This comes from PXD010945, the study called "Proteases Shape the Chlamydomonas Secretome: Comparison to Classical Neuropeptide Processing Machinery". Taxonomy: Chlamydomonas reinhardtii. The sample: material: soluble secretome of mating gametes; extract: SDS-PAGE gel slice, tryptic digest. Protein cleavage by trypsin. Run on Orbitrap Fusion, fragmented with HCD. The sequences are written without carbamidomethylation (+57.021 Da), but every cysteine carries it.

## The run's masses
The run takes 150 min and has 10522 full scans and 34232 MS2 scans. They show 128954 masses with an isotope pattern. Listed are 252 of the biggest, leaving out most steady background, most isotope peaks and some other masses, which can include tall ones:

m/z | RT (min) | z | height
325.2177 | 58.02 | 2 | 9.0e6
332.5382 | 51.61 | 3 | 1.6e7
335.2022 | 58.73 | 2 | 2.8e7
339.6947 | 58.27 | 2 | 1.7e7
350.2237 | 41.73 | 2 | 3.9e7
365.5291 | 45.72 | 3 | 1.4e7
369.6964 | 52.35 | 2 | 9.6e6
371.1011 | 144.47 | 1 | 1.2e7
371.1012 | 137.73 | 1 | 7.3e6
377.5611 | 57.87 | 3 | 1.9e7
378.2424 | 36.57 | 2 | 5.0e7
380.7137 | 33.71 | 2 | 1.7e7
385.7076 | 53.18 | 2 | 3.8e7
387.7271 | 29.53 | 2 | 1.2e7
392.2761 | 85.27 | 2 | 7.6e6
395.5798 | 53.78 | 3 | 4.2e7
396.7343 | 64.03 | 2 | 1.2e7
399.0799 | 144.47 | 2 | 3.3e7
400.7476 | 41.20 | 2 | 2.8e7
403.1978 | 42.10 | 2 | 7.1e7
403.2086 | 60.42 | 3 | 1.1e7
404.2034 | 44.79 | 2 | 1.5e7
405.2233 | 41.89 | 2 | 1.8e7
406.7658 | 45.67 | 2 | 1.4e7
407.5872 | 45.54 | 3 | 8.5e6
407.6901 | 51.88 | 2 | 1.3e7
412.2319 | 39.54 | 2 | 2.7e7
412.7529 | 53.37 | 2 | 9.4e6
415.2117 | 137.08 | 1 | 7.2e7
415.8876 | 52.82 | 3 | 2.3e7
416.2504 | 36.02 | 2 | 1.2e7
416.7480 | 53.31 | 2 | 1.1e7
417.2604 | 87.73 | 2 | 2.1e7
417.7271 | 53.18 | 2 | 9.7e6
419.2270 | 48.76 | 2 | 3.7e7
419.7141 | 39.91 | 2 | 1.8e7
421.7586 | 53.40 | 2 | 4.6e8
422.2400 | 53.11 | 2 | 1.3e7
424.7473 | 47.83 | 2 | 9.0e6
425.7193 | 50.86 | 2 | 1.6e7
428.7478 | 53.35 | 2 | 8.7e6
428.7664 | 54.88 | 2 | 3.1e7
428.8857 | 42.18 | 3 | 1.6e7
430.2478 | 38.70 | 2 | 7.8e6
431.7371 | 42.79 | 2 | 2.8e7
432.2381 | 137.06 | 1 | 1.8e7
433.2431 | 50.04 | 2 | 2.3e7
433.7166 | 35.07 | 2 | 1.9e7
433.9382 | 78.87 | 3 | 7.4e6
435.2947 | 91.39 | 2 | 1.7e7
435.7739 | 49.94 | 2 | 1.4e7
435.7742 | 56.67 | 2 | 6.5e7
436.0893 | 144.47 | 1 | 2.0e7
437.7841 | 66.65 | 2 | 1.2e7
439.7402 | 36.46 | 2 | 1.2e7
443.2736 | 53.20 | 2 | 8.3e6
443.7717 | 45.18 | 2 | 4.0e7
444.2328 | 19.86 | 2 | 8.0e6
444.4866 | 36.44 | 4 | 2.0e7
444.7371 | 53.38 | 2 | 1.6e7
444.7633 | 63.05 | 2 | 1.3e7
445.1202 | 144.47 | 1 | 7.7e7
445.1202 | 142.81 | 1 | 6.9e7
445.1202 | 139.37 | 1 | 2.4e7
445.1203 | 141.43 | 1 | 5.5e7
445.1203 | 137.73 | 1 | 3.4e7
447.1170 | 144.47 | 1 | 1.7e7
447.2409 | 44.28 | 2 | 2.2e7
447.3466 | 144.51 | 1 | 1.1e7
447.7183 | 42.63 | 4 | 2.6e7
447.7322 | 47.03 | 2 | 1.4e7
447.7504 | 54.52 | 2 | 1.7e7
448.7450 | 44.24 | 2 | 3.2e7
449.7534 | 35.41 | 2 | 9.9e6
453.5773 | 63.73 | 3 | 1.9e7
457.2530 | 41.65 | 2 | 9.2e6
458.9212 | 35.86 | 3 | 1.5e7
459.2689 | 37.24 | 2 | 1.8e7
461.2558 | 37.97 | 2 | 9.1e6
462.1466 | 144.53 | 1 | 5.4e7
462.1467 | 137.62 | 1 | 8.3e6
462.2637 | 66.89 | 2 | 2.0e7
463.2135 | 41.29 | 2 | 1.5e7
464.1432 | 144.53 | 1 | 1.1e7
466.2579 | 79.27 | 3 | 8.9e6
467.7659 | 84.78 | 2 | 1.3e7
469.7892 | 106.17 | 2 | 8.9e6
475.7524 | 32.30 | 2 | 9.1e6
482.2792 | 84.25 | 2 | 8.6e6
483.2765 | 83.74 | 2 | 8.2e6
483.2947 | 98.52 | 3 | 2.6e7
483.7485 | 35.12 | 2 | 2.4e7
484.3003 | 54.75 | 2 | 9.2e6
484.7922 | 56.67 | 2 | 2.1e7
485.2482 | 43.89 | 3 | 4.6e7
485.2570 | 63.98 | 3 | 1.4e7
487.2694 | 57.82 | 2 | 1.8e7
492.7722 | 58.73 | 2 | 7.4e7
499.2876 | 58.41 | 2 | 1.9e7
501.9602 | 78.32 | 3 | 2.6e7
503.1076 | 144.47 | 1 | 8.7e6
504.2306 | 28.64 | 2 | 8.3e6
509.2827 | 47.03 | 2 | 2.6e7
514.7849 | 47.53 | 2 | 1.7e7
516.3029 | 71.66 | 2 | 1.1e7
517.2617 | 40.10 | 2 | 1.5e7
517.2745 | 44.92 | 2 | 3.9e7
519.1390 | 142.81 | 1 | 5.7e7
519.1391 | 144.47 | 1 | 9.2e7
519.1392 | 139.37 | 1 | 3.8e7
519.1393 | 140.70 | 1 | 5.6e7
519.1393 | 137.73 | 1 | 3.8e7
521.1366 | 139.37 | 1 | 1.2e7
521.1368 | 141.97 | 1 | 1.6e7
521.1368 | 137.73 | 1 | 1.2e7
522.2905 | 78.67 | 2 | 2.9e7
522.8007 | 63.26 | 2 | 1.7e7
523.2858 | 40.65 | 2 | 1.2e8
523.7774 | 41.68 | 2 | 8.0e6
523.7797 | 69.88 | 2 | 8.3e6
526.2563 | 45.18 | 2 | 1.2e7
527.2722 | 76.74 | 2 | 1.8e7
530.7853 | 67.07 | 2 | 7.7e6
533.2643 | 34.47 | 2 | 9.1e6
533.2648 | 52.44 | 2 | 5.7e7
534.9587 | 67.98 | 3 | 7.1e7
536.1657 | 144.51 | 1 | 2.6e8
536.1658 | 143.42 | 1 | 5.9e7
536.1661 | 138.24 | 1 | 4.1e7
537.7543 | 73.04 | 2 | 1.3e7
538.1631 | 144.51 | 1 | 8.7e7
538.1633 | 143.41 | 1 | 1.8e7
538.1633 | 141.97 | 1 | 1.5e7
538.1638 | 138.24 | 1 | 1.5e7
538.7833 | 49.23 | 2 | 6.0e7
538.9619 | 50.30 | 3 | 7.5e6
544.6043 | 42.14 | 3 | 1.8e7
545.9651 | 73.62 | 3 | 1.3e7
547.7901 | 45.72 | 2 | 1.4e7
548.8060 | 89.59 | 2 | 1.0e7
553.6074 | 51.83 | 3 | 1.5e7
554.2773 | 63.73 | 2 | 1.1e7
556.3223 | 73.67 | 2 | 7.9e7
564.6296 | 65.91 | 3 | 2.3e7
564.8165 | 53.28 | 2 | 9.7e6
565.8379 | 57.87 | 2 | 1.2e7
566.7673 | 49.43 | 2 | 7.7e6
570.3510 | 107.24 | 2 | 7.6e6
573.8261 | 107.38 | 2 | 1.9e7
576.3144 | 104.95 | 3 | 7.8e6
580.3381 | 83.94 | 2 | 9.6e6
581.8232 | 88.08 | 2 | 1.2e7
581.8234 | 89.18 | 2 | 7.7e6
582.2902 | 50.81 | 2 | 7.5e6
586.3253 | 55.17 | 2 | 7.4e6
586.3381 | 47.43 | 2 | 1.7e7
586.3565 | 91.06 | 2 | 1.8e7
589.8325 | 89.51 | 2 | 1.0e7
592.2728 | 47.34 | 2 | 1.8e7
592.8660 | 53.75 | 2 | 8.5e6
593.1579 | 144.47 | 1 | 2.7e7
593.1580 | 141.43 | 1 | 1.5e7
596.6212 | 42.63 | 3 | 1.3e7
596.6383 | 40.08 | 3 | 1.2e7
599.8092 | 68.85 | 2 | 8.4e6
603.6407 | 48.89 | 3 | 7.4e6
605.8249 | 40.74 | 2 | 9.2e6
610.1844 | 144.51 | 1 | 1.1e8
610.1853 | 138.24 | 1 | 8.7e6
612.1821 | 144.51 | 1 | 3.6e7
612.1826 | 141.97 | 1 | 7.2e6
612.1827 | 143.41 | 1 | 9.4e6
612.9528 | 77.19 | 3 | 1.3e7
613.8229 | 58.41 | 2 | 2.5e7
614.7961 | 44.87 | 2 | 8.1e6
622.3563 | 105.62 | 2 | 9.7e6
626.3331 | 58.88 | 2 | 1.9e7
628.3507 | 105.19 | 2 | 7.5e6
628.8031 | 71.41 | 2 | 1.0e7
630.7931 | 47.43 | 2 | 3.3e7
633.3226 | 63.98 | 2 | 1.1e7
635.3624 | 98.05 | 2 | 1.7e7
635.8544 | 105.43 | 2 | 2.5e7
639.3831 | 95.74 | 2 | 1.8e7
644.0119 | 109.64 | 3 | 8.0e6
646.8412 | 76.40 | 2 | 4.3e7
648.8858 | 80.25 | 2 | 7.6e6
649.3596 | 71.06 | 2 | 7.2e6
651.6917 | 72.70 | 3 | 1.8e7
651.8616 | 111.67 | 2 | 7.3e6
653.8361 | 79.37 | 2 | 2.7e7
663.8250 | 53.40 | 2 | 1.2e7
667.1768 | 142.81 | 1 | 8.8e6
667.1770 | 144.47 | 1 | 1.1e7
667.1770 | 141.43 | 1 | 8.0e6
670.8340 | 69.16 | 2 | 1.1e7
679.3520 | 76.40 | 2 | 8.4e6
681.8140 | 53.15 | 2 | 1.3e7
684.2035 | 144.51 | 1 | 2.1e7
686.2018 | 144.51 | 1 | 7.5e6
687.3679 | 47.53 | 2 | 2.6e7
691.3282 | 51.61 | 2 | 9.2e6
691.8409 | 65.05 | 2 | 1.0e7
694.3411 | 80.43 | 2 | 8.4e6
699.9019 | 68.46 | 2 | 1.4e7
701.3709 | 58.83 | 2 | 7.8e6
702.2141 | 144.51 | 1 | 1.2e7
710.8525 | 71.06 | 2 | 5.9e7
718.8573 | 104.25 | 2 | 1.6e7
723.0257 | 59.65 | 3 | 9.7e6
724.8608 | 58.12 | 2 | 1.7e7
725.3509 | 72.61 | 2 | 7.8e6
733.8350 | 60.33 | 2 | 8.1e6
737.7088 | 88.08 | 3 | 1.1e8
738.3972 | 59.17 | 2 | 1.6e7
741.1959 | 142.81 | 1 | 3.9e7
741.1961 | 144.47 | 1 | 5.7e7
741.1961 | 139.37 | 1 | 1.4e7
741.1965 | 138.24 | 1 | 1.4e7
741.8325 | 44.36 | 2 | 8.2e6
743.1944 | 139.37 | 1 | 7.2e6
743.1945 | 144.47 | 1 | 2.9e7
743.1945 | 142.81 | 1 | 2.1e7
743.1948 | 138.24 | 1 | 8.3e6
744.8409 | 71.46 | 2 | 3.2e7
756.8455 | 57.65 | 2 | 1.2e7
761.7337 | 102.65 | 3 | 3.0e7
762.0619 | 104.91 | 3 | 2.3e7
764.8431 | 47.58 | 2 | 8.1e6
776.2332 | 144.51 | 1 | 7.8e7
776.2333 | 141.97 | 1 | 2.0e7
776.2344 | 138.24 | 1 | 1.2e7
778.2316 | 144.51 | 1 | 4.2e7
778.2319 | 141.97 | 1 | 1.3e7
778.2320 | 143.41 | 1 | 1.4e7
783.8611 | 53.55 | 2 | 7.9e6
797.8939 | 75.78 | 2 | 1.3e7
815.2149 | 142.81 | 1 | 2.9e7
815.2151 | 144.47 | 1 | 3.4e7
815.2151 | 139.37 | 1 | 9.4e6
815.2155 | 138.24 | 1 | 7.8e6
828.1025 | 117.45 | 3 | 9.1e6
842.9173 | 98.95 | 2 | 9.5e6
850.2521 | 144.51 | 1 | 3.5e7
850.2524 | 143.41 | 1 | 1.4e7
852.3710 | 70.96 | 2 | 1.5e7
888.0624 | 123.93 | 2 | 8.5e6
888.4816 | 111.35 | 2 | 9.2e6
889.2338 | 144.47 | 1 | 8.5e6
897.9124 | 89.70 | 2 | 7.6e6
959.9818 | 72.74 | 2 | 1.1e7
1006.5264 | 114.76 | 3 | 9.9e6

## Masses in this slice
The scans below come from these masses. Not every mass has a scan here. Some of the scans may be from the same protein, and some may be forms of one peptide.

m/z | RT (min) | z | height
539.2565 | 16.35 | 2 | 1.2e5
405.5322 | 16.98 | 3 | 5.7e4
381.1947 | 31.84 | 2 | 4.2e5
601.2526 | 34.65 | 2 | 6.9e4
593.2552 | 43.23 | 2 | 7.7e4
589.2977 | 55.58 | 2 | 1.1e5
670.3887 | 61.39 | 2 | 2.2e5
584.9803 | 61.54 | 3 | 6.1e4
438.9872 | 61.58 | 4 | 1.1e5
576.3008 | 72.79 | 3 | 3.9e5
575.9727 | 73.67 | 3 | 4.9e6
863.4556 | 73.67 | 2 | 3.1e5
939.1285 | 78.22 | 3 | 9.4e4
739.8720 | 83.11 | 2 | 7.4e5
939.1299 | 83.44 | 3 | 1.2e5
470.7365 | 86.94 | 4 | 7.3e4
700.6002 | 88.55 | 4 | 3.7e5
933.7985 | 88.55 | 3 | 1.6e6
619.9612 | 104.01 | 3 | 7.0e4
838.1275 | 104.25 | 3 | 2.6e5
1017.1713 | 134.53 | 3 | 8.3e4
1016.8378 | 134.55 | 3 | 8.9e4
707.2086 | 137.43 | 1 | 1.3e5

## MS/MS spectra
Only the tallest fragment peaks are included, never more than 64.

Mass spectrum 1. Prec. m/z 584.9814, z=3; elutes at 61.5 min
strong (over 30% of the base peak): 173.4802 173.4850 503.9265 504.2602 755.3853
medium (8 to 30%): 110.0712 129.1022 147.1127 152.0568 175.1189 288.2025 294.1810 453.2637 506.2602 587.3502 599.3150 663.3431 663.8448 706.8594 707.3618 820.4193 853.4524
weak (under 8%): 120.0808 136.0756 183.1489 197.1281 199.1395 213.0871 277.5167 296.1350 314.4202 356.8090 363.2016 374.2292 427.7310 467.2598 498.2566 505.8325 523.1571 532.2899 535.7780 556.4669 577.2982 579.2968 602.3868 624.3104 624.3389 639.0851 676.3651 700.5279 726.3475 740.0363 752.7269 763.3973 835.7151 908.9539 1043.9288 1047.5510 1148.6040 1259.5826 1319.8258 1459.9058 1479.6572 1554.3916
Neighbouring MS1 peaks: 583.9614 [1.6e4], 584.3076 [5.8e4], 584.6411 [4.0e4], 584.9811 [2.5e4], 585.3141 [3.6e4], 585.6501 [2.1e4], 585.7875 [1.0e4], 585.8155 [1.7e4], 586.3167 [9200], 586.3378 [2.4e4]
Potential peptides:
1. ASHAEKPLVGSVAPDFK, 0.99
Protein: Peroxiredoxin (thioredoxin peroxidase, Q9FE86)
Annotation:
immonium H 110.0712
immonium F 120.0808
y1-H2O 129.1022
y1 147.1127
y2 294.1810
b3 296.1350
b9^2 467.2598
y4 506.2602
y15^3 532.2899
y5 577.2982
b6 624.3104
b13^2 624.3389
y6 676.3651
y7 763.3973
y8 820.4193

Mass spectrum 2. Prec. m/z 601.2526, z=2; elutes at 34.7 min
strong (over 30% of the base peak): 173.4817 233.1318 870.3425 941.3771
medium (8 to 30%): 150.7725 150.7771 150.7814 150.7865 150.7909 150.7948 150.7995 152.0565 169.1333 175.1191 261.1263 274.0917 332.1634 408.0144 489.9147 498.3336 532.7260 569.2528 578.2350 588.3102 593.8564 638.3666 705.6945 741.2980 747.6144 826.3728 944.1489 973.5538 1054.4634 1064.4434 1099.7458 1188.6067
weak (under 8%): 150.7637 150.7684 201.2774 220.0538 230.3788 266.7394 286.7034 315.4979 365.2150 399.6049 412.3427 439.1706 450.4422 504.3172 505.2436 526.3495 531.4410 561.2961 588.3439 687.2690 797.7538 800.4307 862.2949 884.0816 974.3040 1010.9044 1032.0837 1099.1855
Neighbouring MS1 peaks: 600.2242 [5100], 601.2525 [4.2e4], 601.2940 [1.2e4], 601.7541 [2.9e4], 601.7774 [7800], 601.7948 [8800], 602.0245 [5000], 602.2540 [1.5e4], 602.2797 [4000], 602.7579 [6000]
Potential peptides:
1. M[Oxidation]LAEYENCR, 0.99
Protein: Uncharacterized protein (CHLRE_07g339150v5, A8ITH8)
Annotation:
y1 175.1191
a2 233.1318
b2 261.1263
b3 332.1634
prec-CH4SO^2 569.2528
y4 578.2350
y5 741.2980
y6 870.3425
y7 941.3771
y8 1054.4634

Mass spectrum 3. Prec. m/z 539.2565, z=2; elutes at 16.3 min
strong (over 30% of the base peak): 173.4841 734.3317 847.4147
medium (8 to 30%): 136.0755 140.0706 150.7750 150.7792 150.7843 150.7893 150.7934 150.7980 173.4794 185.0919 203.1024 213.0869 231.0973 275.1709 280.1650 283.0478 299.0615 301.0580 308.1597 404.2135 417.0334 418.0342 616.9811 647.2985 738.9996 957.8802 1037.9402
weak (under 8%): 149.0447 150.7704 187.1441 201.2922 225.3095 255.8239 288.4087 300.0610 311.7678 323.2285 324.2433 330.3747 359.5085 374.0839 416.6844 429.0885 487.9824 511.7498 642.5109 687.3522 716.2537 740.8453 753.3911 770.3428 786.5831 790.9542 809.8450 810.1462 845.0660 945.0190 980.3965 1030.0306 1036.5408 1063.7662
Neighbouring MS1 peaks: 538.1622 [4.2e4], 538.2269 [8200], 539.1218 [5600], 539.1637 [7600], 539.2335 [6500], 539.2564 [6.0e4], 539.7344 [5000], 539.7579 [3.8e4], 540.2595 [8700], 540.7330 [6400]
Potential peptides:
1. ETLSNEEQK, 0.99
Protein: Uncharacterized protein (CHLRE_07g339150v5, A8ITH8)
Annotation:
a2 203.1024
b2-H2O 213.0869
b2 231.0973
y2 275.1709
y3 404.2135
y5 647.2985
y6 734.3317
y7 847.4147

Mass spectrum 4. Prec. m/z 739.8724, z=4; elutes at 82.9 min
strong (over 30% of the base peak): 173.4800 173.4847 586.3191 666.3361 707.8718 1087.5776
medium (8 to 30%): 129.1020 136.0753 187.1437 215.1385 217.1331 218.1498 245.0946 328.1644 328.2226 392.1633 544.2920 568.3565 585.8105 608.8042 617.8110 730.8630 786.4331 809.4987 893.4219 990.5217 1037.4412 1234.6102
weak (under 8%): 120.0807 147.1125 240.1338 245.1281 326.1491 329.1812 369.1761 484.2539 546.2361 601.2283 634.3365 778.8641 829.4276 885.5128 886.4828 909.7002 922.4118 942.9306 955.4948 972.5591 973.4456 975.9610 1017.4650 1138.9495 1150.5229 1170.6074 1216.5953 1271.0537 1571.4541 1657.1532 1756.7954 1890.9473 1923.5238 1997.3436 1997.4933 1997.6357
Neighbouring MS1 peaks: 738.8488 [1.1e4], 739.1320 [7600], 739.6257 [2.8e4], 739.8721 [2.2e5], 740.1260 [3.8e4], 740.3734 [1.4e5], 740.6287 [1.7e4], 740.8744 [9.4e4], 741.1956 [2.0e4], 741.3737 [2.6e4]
Potential peptides:
1. RVLQAIQYVQSNPDEVCPAGWKPGDK as its M+1 isotope, 0.25
2. RVLQAIQYVQSN[Deamidated]PDEVCPAGWKPGDK, 0.15
3. RVLQAIQYVQ[Deamidated]SNPDEVCPAGWKPGDK, 0.10
Either deamidation, or the instrument picked a heavier isotope.
Protein: Peroxiredoxin (thioredoxin peroxidase, Q9FE86), if the peptide is right
Annotation under the best match:
b2-NH3^2 120.0807
y1-H2O 129.1020
immonium Y 136.0753
y1 147.1125
b5 568.3565
b7 809.4987
y17^2 942.9306
y9 955.4948
b8 972.5591
y16 1756.7954

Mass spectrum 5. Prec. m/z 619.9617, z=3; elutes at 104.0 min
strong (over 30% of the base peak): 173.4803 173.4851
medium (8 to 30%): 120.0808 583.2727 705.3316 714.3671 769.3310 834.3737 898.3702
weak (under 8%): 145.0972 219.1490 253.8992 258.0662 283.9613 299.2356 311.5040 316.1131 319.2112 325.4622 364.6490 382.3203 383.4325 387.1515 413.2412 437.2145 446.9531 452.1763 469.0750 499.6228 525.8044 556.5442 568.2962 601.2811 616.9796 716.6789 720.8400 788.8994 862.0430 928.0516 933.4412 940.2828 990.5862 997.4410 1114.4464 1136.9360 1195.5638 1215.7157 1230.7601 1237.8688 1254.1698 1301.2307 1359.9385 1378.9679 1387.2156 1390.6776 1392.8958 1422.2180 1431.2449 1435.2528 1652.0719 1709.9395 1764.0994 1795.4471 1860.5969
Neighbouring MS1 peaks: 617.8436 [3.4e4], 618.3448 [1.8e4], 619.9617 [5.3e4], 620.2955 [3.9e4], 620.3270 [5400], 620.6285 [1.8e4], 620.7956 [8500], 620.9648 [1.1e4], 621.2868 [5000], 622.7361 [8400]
Potential peptides:
1. TAEDALIFVEGM[Oxidation]QFDR, 0.90
Protein: Uncharacterized protein (CHLRE_07g339150v5, A8ITH8)
Annotation:
immonium F 120.0808
a2 145.0972
AED internal 316.1131
AEDA internal 387.1515
DALI internal 413.2412
y3 437.2145
b6-H2O 583.2727
b6 601.2811
y6-CH4SO 705.3316
b7 714.3671
y6 769.3310
y7-CH4SO 834.3737
y7 898.3702
y8-CH4SO 933.4412
y8 997.4410

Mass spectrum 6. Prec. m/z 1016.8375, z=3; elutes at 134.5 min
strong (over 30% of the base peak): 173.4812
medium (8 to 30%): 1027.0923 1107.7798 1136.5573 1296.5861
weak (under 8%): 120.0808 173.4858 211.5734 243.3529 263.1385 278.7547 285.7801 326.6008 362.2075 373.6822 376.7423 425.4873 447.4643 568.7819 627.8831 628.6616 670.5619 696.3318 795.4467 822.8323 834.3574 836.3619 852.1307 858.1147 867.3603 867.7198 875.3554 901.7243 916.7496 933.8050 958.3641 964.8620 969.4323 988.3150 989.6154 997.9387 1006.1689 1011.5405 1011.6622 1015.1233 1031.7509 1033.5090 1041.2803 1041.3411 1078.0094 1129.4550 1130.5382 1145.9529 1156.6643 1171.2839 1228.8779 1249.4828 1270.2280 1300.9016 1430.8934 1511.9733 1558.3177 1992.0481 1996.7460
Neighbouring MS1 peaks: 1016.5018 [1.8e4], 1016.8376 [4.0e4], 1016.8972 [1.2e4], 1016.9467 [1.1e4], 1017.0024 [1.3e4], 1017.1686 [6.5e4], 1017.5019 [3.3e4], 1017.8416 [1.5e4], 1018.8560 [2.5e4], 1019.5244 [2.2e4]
Potential peptides:
1. YVVLFFYPLDFTFVCPTEITAFSDR as its M+1 isotope, 0.60
Protein: Peroxiredoxin (thioredoxin peroxidase, Q9FE86), if the peptide is right
Annotation:
immonium F 120.0808
b2 263.1385
b3 362.2075
y10^2 568.7819
y6 696.3318
b8-H2O 1011.5405
y10 1136.5573
y11 1296.5861

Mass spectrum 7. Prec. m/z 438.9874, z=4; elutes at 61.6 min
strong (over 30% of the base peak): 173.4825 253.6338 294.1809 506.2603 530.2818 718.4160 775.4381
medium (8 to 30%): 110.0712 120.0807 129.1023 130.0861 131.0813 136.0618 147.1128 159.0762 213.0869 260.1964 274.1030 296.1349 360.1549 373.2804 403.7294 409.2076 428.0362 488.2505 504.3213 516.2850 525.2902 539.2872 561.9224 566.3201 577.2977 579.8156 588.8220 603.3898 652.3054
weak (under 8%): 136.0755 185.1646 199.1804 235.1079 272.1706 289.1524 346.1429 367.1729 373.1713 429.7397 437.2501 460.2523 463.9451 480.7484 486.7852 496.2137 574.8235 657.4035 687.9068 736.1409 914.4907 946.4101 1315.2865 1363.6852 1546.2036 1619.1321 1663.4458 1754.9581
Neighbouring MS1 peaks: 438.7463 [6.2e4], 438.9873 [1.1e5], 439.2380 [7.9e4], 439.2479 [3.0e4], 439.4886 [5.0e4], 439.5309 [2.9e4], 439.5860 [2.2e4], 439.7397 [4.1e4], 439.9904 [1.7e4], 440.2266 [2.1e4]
Same neutral mass as scan 1, in a different charge state and at about the same time. The peaks in common include that scan's b3, y1, y2, y4 and y5.
Potential peptides:
1. ASHAEKPLVGSVAPDFK, 0.99
Protein: Peroxiredoxin (thioredoxin peroxidase, Q9FE86)
Annotation:
immonium H 110.0712
immonium F 120.0807
y1-H2O 129.1023
y1-NH3 130.0861
a2 131.0813
y1 147.1128
b2 159.0762
PD internal 213.0869
y4^2 253.6338
y5^2 289.1524
y2 294.1809
b3 296.1349
PDF internal 360.1549
b4 367.1729
y3 409.2076
y9^2 460.2523
y4-H2O 488.2505
b5 496.2137
y4 506.2603
b11-H2O^2 530.2818
b11^2 539.2872
y5 577.2977
b12-H2O^2 579.8156
b12^2 588.8220
Likely interfering peptide: TGDVMILK, 2+, precursor 438.75. Ions: y2 260.1964, b3 274.1030, b4 373.1713, y3 373.2804, y4 504.3213, y5 603.3898, y6 718.4160, y7 775.4381

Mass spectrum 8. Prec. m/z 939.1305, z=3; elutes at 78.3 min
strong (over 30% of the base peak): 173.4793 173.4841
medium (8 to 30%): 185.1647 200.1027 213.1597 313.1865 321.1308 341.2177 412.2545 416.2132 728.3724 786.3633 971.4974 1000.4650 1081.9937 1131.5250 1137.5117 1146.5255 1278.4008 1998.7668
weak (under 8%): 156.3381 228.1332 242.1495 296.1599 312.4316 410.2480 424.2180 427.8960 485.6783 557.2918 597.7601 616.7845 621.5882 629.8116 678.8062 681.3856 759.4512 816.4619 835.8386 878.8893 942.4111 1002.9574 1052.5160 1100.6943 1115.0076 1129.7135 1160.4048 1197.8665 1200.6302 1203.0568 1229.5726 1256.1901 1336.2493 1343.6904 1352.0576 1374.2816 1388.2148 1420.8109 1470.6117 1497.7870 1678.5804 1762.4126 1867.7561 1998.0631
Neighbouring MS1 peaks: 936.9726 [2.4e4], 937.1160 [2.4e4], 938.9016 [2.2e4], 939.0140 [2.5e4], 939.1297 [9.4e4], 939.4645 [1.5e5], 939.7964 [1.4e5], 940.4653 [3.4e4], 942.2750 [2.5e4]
Potential peptides:
1. VLQAIQYVQSNPDEVCPAGW[Oxidation]KPGDK, 0.40
Protein: Peroxiredoxin (thioredoxin peroxidase, Q9FE86), if the peptide is right
Annotation:
a2 185.1647
b2 213.1597
LQA internal 313.1865
b3 341.2177
b4 412.2545
y4 416.2132
y6-H2O 728.3724
y14^2 786.3633
b7 816.4619
y17-NH3^2 942.4111
y9 971.4974
y18^2 1000.4650
y19^2 1081.9937
y10 1131.5250
y20-NH3^2 1137.5117
y22-NH3^2 1229.5726

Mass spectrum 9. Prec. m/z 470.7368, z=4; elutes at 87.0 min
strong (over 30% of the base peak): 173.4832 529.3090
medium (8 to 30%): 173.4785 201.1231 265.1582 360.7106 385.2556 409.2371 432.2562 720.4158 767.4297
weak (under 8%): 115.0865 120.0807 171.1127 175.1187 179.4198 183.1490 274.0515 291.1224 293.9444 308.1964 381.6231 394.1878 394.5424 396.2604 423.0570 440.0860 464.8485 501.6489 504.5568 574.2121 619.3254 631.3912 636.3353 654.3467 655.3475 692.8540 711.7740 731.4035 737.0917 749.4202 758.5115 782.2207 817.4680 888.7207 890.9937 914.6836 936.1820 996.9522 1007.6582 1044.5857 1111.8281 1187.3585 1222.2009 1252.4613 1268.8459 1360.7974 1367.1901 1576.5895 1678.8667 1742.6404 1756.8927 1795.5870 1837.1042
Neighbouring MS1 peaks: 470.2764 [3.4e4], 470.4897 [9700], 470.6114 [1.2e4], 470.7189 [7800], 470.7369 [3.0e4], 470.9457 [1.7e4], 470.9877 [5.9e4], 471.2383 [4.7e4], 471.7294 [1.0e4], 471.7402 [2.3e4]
Potential peptides: no peptide assigned

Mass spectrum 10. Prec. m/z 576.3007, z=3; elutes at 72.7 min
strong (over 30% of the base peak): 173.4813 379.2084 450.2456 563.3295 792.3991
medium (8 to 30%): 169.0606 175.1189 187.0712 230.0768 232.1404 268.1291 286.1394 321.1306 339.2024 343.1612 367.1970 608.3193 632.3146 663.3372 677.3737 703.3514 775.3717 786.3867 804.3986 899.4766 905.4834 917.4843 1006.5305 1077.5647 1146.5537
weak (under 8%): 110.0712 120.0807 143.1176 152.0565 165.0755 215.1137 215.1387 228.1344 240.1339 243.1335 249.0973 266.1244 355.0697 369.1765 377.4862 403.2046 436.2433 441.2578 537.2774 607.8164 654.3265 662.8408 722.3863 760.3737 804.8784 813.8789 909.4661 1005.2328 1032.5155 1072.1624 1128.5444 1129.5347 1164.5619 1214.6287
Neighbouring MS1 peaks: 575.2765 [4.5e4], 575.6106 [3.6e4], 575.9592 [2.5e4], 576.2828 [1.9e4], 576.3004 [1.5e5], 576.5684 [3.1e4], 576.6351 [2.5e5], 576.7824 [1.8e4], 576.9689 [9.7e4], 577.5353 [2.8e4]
Potential peptides:
1. EGVVQHATIN[Deamidated]NLAFGR, 0.98
Protein: Peroxiredoxin (thioredoxin peroxidase, Q9FE86)
Annotation:
immonium H 110.0712
immonium F 120.0807
b2-H2O 169.0606
y1 175.1189
b2 187.0712
y2-NH3 215.1137
TI internal 215.1387
VQ internal 228.1344
N[Deamidated]N internal 230.0768
y2 232.1404
QH internal 266.1244
b3-H2O 268.1291
b3 286.1394
IN[Deamidated]N internal 343.1612
b4-H2O 367.1970
y3 379.2084
y4 450.2456
y5 563.3295
y11^2 607.8164
y11^2 13C 608.3193
b6-H2O 632.3146
y12-H2O^2 662.8408
y12-NH3^2 663.3372
y6 677.3737
b7-H2O 703.3514
y7-NH3 775.3717
y7 792.3991
b8-H2O 804.3986
y8 905.4834
b9-H2O 917.4843
y9 1006.5305
b10-H2O 1032.5155
y10 1077.5647
b11-H2O 1146.5537
b11 1164.5619
y11 1214.6287

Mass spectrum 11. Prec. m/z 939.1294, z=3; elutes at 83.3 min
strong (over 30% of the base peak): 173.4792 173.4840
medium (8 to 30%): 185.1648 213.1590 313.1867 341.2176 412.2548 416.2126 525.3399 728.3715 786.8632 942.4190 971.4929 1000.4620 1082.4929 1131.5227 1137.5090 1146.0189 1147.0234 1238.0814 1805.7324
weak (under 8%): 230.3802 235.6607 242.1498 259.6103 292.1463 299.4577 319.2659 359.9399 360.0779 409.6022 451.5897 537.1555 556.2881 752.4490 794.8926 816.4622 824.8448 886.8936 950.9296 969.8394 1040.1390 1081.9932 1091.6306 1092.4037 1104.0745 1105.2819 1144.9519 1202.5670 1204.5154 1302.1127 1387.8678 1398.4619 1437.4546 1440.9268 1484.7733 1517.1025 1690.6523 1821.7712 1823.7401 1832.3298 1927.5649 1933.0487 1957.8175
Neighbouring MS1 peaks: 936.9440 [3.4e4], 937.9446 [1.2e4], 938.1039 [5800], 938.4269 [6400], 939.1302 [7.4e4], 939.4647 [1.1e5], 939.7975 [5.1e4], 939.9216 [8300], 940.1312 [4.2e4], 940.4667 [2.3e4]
Potential peptides:
1. VLQAIQYVQSNPDEVCPAGW[Oxidation]KPGDK, 0.35
Protein: Peroxiredoxin (thioredoxin peroxidase, Q9FE86), if the peptide is right
Annotation:
a2 185.1648
b2 213.1590
LQA internal 313.1867
b3 341.2176
b4 412.2548
y4 416.2126
b5 525.3399
PAGW[Oxidation]K internal 556.2881
y6-H2O 728.3715
b7 816.4622
y16^2 886.8936
y17-NH3^2 942.4190
y17^2 950.9296
y9 971.4929
y18^2 1000.4620
y19^2 1081.9932
y19^2 13C 1082.4929
y10 1131.5227
y20-NH3^2 1137.5090
y20^2 1146.0189
y21^2 1202.5670
y22^2 1238.0814
y23^2 1302.1127

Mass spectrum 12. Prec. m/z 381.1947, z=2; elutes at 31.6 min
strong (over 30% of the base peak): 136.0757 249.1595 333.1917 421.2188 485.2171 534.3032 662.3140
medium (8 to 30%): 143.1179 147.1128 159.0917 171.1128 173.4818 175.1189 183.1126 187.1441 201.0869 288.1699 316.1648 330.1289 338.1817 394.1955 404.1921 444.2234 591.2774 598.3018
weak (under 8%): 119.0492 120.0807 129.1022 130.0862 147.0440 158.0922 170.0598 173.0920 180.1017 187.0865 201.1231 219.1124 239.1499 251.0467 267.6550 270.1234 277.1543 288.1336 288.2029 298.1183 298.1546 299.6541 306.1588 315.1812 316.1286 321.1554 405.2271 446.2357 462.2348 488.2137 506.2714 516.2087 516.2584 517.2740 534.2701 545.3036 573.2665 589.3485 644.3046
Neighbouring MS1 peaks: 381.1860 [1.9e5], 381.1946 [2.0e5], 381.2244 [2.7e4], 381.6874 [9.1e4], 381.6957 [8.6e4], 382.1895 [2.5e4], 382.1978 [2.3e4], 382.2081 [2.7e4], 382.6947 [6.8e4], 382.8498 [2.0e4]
Potential peptides: no peptide assigned

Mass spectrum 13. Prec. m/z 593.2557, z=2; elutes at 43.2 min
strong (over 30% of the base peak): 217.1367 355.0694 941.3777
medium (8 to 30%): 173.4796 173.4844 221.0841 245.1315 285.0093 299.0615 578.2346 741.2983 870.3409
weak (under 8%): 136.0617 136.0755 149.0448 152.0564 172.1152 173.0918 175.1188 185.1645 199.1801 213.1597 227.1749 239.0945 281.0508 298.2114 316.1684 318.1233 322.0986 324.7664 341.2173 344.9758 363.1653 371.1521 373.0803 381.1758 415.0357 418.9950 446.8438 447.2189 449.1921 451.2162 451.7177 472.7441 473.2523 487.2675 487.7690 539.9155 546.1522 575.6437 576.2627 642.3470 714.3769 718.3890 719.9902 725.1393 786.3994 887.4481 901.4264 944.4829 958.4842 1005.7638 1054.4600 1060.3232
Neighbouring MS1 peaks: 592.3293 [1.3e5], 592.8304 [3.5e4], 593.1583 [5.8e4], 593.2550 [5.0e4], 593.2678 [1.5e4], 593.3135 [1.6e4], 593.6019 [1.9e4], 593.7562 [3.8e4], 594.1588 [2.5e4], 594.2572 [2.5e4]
Against scan 2, the neutral mass is about 15.99 Da lighter. Shared peaks include that scan's y1, y4, y5, y6, y7 and y8. Moved by the same mass: that scan's b2 to 245.1315, b3 to 316.1684.
Potential peptides:
1. MLAEYENCR, 0.99
Protein: Uncharacterized protein (CHLRE_07g339150v5, A8ITH8)
Annotation:
immonium Y 136.0755
y1 175.1188
a2 217.1367
b2 245.1315
b3 316.1684
y2-NH3 318.1233
y5^2 371.1521
y3 449.1921
y4 578.2346
y5 741.2983
y6 870.3409
y7 941.3777
y8 1054.4600

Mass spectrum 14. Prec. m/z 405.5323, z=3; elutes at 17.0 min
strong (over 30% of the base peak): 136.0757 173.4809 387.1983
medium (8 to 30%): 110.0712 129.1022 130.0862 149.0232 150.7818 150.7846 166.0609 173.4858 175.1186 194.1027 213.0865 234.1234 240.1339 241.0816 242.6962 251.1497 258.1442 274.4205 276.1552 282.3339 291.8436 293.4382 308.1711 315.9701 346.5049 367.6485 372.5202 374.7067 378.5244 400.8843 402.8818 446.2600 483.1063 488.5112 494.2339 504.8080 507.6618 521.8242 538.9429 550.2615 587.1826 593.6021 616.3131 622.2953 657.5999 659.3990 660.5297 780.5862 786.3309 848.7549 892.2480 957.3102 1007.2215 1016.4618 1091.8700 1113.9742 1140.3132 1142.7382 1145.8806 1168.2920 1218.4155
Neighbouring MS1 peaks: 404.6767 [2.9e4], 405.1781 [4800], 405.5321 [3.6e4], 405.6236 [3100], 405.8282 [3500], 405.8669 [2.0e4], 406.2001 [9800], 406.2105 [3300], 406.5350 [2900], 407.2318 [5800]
Potential peptides:
1. LHGADQM[Oxidation]AVEK, 0.99
Protein: Transaldolase (CHLRE_01g032650v5, A0A2K3E6V1)
Annotation:
immonium H 110.0712
y1-H2O 129.1022
y1-NH3 130.0862
b2 251.1497
y2-H2O 258.1442
y2 276.1552
b3 308.1711
y4 446.2600
b5 494.2339
b6 622.2953

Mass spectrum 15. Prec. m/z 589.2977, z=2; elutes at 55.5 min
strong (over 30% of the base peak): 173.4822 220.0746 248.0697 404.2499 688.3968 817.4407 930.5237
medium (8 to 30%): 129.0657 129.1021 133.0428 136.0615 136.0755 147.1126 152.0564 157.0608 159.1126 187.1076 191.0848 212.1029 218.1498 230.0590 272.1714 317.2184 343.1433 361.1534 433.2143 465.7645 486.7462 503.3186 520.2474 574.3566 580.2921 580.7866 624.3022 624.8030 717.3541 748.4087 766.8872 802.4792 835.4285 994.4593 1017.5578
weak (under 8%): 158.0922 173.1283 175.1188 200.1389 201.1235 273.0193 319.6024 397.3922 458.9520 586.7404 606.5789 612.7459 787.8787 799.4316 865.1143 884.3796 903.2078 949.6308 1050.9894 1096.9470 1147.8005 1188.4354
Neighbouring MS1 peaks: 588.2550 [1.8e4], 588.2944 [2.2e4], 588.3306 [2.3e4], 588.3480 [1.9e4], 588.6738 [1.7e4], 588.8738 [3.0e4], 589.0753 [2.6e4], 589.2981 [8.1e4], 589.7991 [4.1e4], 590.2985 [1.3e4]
Potential peptides:
1. CSLENAVSVAK, 0.99
Protein: Uncharacterized protein (CHLRE_07g339150v5, A8ITH8)
Annotation:
y1-H2O 129.1021
a1 133.0428
y1 147.1126
VS-CO internal 159.1126
VS internal 187.1076
y2-H2O 200.1389
y2-NH3 201.1235
y2 218.1498
a2 220.0746
b2-H2O 230.0590
b2 248.0697
y3 317.2184
b3-H2O 343.1433
b3 361.1534
y4 404.2499
y9^2 465.7645
y5 503.3186
y6 574.3566
prec-H2O^2 580.2921
prec-NH3^2 580.7866
y7 688.3968
y8-H2O 799.4316
y8 817.4407
y9 930.5237
y10 1017.5578

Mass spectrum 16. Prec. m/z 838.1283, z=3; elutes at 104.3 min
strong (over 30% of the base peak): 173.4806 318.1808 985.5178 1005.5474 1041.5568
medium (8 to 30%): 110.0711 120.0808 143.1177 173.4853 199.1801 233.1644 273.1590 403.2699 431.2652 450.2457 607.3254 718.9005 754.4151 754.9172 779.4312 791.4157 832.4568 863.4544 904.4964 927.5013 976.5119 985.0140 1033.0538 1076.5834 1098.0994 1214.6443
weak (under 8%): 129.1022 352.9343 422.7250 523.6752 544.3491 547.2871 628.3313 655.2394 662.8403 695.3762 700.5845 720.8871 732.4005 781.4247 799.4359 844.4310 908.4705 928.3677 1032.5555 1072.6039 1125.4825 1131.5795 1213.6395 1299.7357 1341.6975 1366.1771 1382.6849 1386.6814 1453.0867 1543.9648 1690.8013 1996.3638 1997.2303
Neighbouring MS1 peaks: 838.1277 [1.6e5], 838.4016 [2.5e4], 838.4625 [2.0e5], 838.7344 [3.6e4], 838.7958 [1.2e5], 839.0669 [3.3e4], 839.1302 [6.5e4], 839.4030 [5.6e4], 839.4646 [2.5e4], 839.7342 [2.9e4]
Potential peptides:
1. GLFIIDKEGVVQHATINNLAFGR, 0.99
Protein: Peroxiredoxin (thioredoxin peroxidase, Q9FE86)
Annotation:
immonium H 110.0711
immonium F 120.0808
a2 143.1177
b3 318.1808
a4 403.2699
b4 431.2652
y4 450.2457
b5 544.3491
y11^2 607.3254
y12-NH3^2 662.8403
b13^2 718.9005
y13^2 720.8871
y20^3 732.4005
b14^2 754.4151
b14^2 13C 754.9172
y21^3 781.4247
y7 791.4157
prec-NH3^3 832.4568
y16^2 863.4544
y8 904.4964
y17^2 927.5013
y18^2 985.0140
y18^2 13C 985.5178
y9 1005.5474
y19-H2O^2 1032.5555
y19-H2O^2 13C 1033.0538
y19^2 1041.5568
b10 1072.6039
y10 1076.5834
y20^2 1098.0994
y11 1213.6395
b12 1299.7357
y12 1341.6975

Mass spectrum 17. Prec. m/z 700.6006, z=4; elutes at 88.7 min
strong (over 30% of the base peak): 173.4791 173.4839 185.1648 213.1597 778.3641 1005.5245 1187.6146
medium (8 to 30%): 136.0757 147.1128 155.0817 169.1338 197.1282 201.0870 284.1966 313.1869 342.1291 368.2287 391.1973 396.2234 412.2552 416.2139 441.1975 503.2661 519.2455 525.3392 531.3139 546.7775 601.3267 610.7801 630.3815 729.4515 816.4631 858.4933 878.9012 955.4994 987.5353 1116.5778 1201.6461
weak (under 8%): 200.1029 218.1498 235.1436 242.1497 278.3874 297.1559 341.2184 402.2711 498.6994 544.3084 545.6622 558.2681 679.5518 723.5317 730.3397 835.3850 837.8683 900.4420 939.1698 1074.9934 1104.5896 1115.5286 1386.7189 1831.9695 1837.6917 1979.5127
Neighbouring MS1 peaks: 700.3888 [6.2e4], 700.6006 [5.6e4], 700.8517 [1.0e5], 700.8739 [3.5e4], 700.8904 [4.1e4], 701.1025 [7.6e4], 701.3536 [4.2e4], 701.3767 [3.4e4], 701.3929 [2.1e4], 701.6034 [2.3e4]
Potential peptides:
1. VLQAIQYVQSNPDEVCPAGWKPGDK, 0.98
Protein: Peroxiredoxin (thioredoxin peroxidase, Q9FE86)
Annotation:
immonium Y 136.0757
y1 147.1128
a2 185.1648
b2 213.1597
LQA internal 313.1869
b3 341.2184
PDE internal 342.1291
QYV internal 391.1973
b4 412.2552
y4 416.2139
PDEV internal 441.1975
y14^3 519.2455
b5 525.3392
y5 544.3084
y10^2 558.2681
y14^2 778.3641
b7 816.4631
y15^2 835.3850
y16^2 878.9012
y9 955.4994
y10 1115.5286
Likely interfering peptide: VLAEEEVVELAAK, 2+, precursor 700.39. Ions: y2 218.1498, b3 284.1966, y4 402.2711, y5 531.3139, y6 630.3815, y7 729.4515, y8 858.4933, y9 987.5353, y10 1116.5778, y11 1187.6146

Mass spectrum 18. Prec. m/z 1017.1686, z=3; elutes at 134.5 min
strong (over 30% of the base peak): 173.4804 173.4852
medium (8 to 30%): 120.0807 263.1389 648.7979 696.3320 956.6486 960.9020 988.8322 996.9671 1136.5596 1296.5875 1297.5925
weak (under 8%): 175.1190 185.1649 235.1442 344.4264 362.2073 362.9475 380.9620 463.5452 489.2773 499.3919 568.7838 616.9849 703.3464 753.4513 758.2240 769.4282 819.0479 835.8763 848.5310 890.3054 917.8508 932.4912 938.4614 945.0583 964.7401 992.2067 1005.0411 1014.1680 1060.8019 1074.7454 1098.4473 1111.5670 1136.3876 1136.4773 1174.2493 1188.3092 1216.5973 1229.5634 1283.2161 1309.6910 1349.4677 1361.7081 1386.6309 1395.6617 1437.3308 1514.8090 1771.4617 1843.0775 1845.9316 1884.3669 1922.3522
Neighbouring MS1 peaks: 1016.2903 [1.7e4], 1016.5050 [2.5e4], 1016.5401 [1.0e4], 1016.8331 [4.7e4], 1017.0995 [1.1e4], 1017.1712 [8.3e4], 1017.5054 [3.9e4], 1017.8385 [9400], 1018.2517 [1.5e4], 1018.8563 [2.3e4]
Potential peptides:
1. YVVLFFYPLDFTFVCPTEITAFSDR as its M+2 isotope, 0.90
Protein: Peroxiredoxin (thioredoxin peroxidase, Q9FE86)
Annotation:
immonium F 120.0807
y1 175.1190
a2 235.1442
b2 263.1389
b3 362.2073
y10^2 568.7838
y11^2 648.7979
y6 696.3320
b6 769.4282
b7 932.4912
y8 938.4614
y10 1136.5596
y11 1296.5875
y11 13C 1297.5925
y12 1395.6617

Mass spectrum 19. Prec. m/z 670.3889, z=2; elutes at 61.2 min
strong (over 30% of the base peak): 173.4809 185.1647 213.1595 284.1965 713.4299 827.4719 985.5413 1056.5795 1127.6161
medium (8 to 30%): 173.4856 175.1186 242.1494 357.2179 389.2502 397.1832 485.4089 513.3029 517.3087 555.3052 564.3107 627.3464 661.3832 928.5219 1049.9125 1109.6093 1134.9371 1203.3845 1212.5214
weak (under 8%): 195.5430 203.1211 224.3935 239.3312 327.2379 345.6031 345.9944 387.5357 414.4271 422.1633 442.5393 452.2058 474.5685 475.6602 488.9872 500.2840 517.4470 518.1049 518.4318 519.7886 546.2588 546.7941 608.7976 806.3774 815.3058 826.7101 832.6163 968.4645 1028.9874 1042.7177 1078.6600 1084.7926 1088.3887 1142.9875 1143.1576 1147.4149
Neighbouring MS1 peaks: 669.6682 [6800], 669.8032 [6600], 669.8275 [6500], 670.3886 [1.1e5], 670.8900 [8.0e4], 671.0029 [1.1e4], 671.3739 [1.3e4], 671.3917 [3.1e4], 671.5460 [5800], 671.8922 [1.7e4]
Potential peptides:
1. IVAAGTNPVQLTR, 0.99
Protein: Uncharacterized protein (CHLRE_07g339150v5, A8ITH8)
Annotation:
y1 175.1186
a2 185.1647
b2 213.1595
QL internal 242.1494
b3 284.1965
y6^2 357.2179
y3 389.2502
y4-NH3 500.2840
b6 513.3029
y4 517.3087
y10-H2O^2 519.7886
y11-H2O^2 555.3052
y11^2 564.3107
b7 627.3464
prec-H2O^2 661.3832
y6 713.4299
y7 827.4719
y8 928.5219
y9 985.5413
y10 1056.5795
y11-H2O 1109.6093
y11 1127.6161

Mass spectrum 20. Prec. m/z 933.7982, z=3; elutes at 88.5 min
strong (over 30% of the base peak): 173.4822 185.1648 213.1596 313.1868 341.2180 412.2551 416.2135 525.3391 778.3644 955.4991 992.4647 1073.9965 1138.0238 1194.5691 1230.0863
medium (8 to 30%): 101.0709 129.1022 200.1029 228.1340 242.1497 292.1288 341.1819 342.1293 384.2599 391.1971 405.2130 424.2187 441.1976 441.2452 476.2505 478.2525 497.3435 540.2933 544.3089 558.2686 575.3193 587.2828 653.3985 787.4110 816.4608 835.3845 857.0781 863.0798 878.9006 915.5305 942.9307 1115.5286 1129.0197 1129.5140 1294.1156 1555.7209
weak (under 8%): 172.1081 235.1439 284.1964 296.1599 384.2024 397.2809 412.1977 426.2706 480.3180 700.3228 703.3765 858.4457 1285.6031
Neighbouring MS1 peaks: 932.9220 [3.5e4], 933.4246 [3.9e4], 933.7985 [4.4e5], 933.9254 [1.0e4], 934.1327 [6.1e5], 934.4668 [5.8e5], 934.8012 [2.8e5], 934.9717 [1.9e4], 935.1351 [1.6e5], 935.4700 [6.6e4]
Same neutral mass as scan 17, at another charge and at about the same time. Shared peaks include that scan's y4, y5, y9, y10, y10^2, y14^2, y15^2 and y16^2.
Potential peptides:
1. VLQAIQYVQSNPDEVCPAGWKPGDK, 0.99
Protein: Peroxiredoxin (thioredoxin peroxidase, Q9FE86)
Annotation:
immonium Q 101.0709
y1-H2O 129.1022
QA-CO internal 172.1081
a2 185.1648
QA internal 200.1029
b2 213.1596
VQ internal 228.1340
LQ internal 242.1497
QY internal 292.1288
LQA internal 313.1868
b3 341.2180
PDE internal 342.1293
a4 384.2599
QYV internal 391.1971
IQY internal 405.2130
PAGW internal 412.1977
b4 412.2551
y4 416.2135
LQAI internal 426.2706
PDEV internal 441.1976
QAIQ internal 441.2452
AIQY internal 476.2505
y9^2 478.2525
a5 497.3435
b5 525.3391
PAGWK internal 540.2933
y5 544.3089
y10^2 558.2686
b6 653.3985
y14^2 778.3644
y7 787.4110
b7 816.4608
y15^2 835.3845
y8 858.4457
y23^3 863.0798
y16^2 878.9006
b8 915.5305
y17^2 942.9307
y9 955.4991
y18^2 992.4647
y19^2 1073.9965
y10 1115.5286
y20-H2O^2 1129.0197
y20-NH3^2 1129.5140
y20^2 1138.0238
y21^2 1194.5691
y22^2 1230.0863
y23-NH3^2 1285.6031
y23^2 1294.1156
y14 1555.7209

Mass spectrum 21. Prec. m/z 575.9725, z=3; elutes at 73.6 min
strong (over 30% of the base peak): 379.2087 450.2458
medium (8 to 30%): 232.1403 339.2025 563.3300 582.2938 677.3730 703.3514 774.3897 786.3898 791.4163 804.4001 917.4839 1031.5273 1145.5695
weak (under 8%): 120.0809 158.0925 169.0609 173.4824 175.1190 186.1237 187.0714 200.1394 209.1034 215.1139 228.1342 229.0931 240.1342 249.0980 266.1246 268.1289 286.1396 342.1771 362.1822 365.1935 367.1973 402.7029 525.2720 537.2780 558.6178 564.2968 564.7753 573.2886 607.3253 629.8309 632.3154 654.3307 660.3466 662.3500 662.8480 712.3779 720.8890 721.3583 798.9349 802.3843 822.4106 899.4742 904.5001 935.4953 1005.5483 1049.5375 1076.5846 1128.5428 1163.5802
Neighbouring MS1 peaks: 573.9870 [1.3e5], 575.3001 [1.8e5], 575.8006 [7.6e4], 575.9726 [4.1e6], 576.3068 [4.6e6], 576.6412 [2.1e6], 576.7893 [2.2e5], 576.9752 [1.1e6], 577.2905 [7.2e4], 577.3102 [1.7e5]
Against scan 10, the neutral mass is about 0.98 Da lighter. The peaks in common include scan 10's b2, b3, y1, y2, y3, y4, y5 and y6. Moved by the same mass: scan 10's b11 to 1163.5802, y7 to 791.4163, y8 to 904.5001, y9 to 1005.5483, y10 to 1076.5846.
Potential peptides:
1. EGVVQHATINNLAFGR, 0.99
Protein: Peroxiredoxin (thioredoxin peroxidase, Q9FE86)
Annotation:
immonium F 120.0809
y1-NH3 158.0925
b2-H2O 169.0609
y1 175.1190
b2 187.0714
VQ-CO internal 200.1394
HA internal 209.1034
y2-NH3 215.1139
VQ internal 228.1342
NN internal 229.0931
y2 232.1403
QH internal 266.1246
b3-H2O 268.1289
b3 286.1396
INN internal 342.1771
y3-NH3 362.1822
VQH internal 365.1935
b4-H2O 367.1973
y3 379.2087
b8-H2O^2 402.7029
y4 450.2458
b10^2 525.2720
y5 563.3300
b11-H2O^2 573.2886
b11^2 582.2938
y11^2 607.3253
b12-H2O^2 629.8309
b6-H2O 632.3154
y6-NH3 660.3466
y12-H2O^2 662.3500
y12-NH3^2 662.8480
y6 677.3730
b7-H2O 703.3514
y13-NH3^2 712.3779
y13^2 720.8890
b7 721.3583
y7-NH3 774.3897
y7 791.4163
y15^2 798.9349
b8-H2O 804.4001
b8 822.4106
y8 904.5001
b9-H2O 917.4839
b9 935.4953
y9 1005.5483
b10-H2O 1031.5273
b10 1049.5375
y10 1076.5846
b11-H2O 1145.5695
b11 1163.5802

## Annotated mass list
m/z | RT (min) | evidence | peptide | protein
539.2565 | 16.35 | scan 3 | ETLSNEEQK | Uncharacterized protein (A8ITH8)
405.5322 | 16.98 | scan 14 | LHGADQM[Oxidation]AVEK | Transaldolase (A0A2K3E6V1)
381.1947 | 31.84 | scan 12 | unassigned | -
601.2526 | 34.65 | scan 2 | M[Oxidation]LAEYENCR | Uncharacterized protein (A8ITH8)
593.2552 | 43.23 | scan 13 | MLAEYENCR | Uncharacterized protein (A8ITH8)
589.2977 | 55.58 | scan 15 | CSLENAVSVAK | Uncharacterized protein (A8ITH8)
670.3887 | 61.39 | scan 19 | IVAAGTNPVQLTR | Uncharacterized protein (A8ITH8)
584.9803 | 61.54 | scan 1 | ASHAEKPLVGSVAPDFK | thioredoxin peroxidase
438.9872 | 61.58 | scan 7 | ASHAEKPLVGSVAPDFK | thioredoxin peroxidase
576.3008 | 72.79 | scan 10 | EGVVQHATIN[Deamidated]NLAFGR | thioredoxin peroxidase
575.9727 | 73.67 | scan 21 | EGVVQHATINNLAFGR | thioredoxin peroxidase
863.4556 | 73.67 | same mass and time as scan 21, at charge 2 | EGVVQHATINNLAFGR | thioredoxin peroxidase
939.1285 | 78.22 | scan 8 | VLQAIQYVQSNPDEVCPAGW[Oxidation]KPGDK (only a guess) | thioredoxin peroxidase, if the peptide is right
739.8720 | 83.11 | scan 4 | RVLQAIQYVQSNPDEVCPAGWKPGDK as its M+1 isotope (only a guess) | thioredoxin peroxidase, if the peptide is right
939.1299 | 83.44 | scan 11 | VLQAIQYVQSNPDEVCPAGW[Oxidation]KPGDK (only a guess) | thioredoxin peroxidase, if the peptide is right
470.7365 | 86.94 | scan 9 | unassigned | -
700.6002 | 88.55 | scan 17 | VLQAIQYVQSNPDEVCPAGWKPGDK | thioredoxin peroxidase
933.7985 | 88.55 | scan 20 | VLQAIQYVQSNPDEVCPAGWKPGDK | thioredoxin peroxidase
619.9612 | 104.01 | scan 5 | TAEDALIFVEGM[Oxidation]QFDR | Uncharacterized protein (A8ITH8)
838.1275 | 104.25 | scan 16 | GLFIIDKEGVVQHATINNLAFGR | thioredoxin peroxidase
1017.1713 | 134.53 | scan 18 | YVVLFFYPLDFTFVCPTEITAFSDR as its M+2 isotope | thioredoxin peroxidase
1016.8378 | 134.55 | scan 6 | YVVLFFYPLDFTFVCPTEITAFSDR as its M+1 isotope (uncertain) | thioredoxin peroxidase, if the peptide is right
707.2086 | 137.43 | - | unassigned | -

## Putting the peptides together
- Scans 1, 7, 10, 16, 17, 18, 20 and 21: 5 peptides of Peroxiredoxin (thioredoxin peroxidase, Q9FE86). These scans cover residues 38-54, 75-99, 165-187 and 195-219 of its 235 residues. Scans 4, 6, 8 and 11 may belong here too.
- Scans 2, 3, 5, 13, 15 and 19: 5 peptides of Uncharacterized protein (CHLRE_07g339150v5, A8ITH8). These scans cover residues 137-149, 213-228, 242-250, 462-470 and 537-547 of its 577 residues.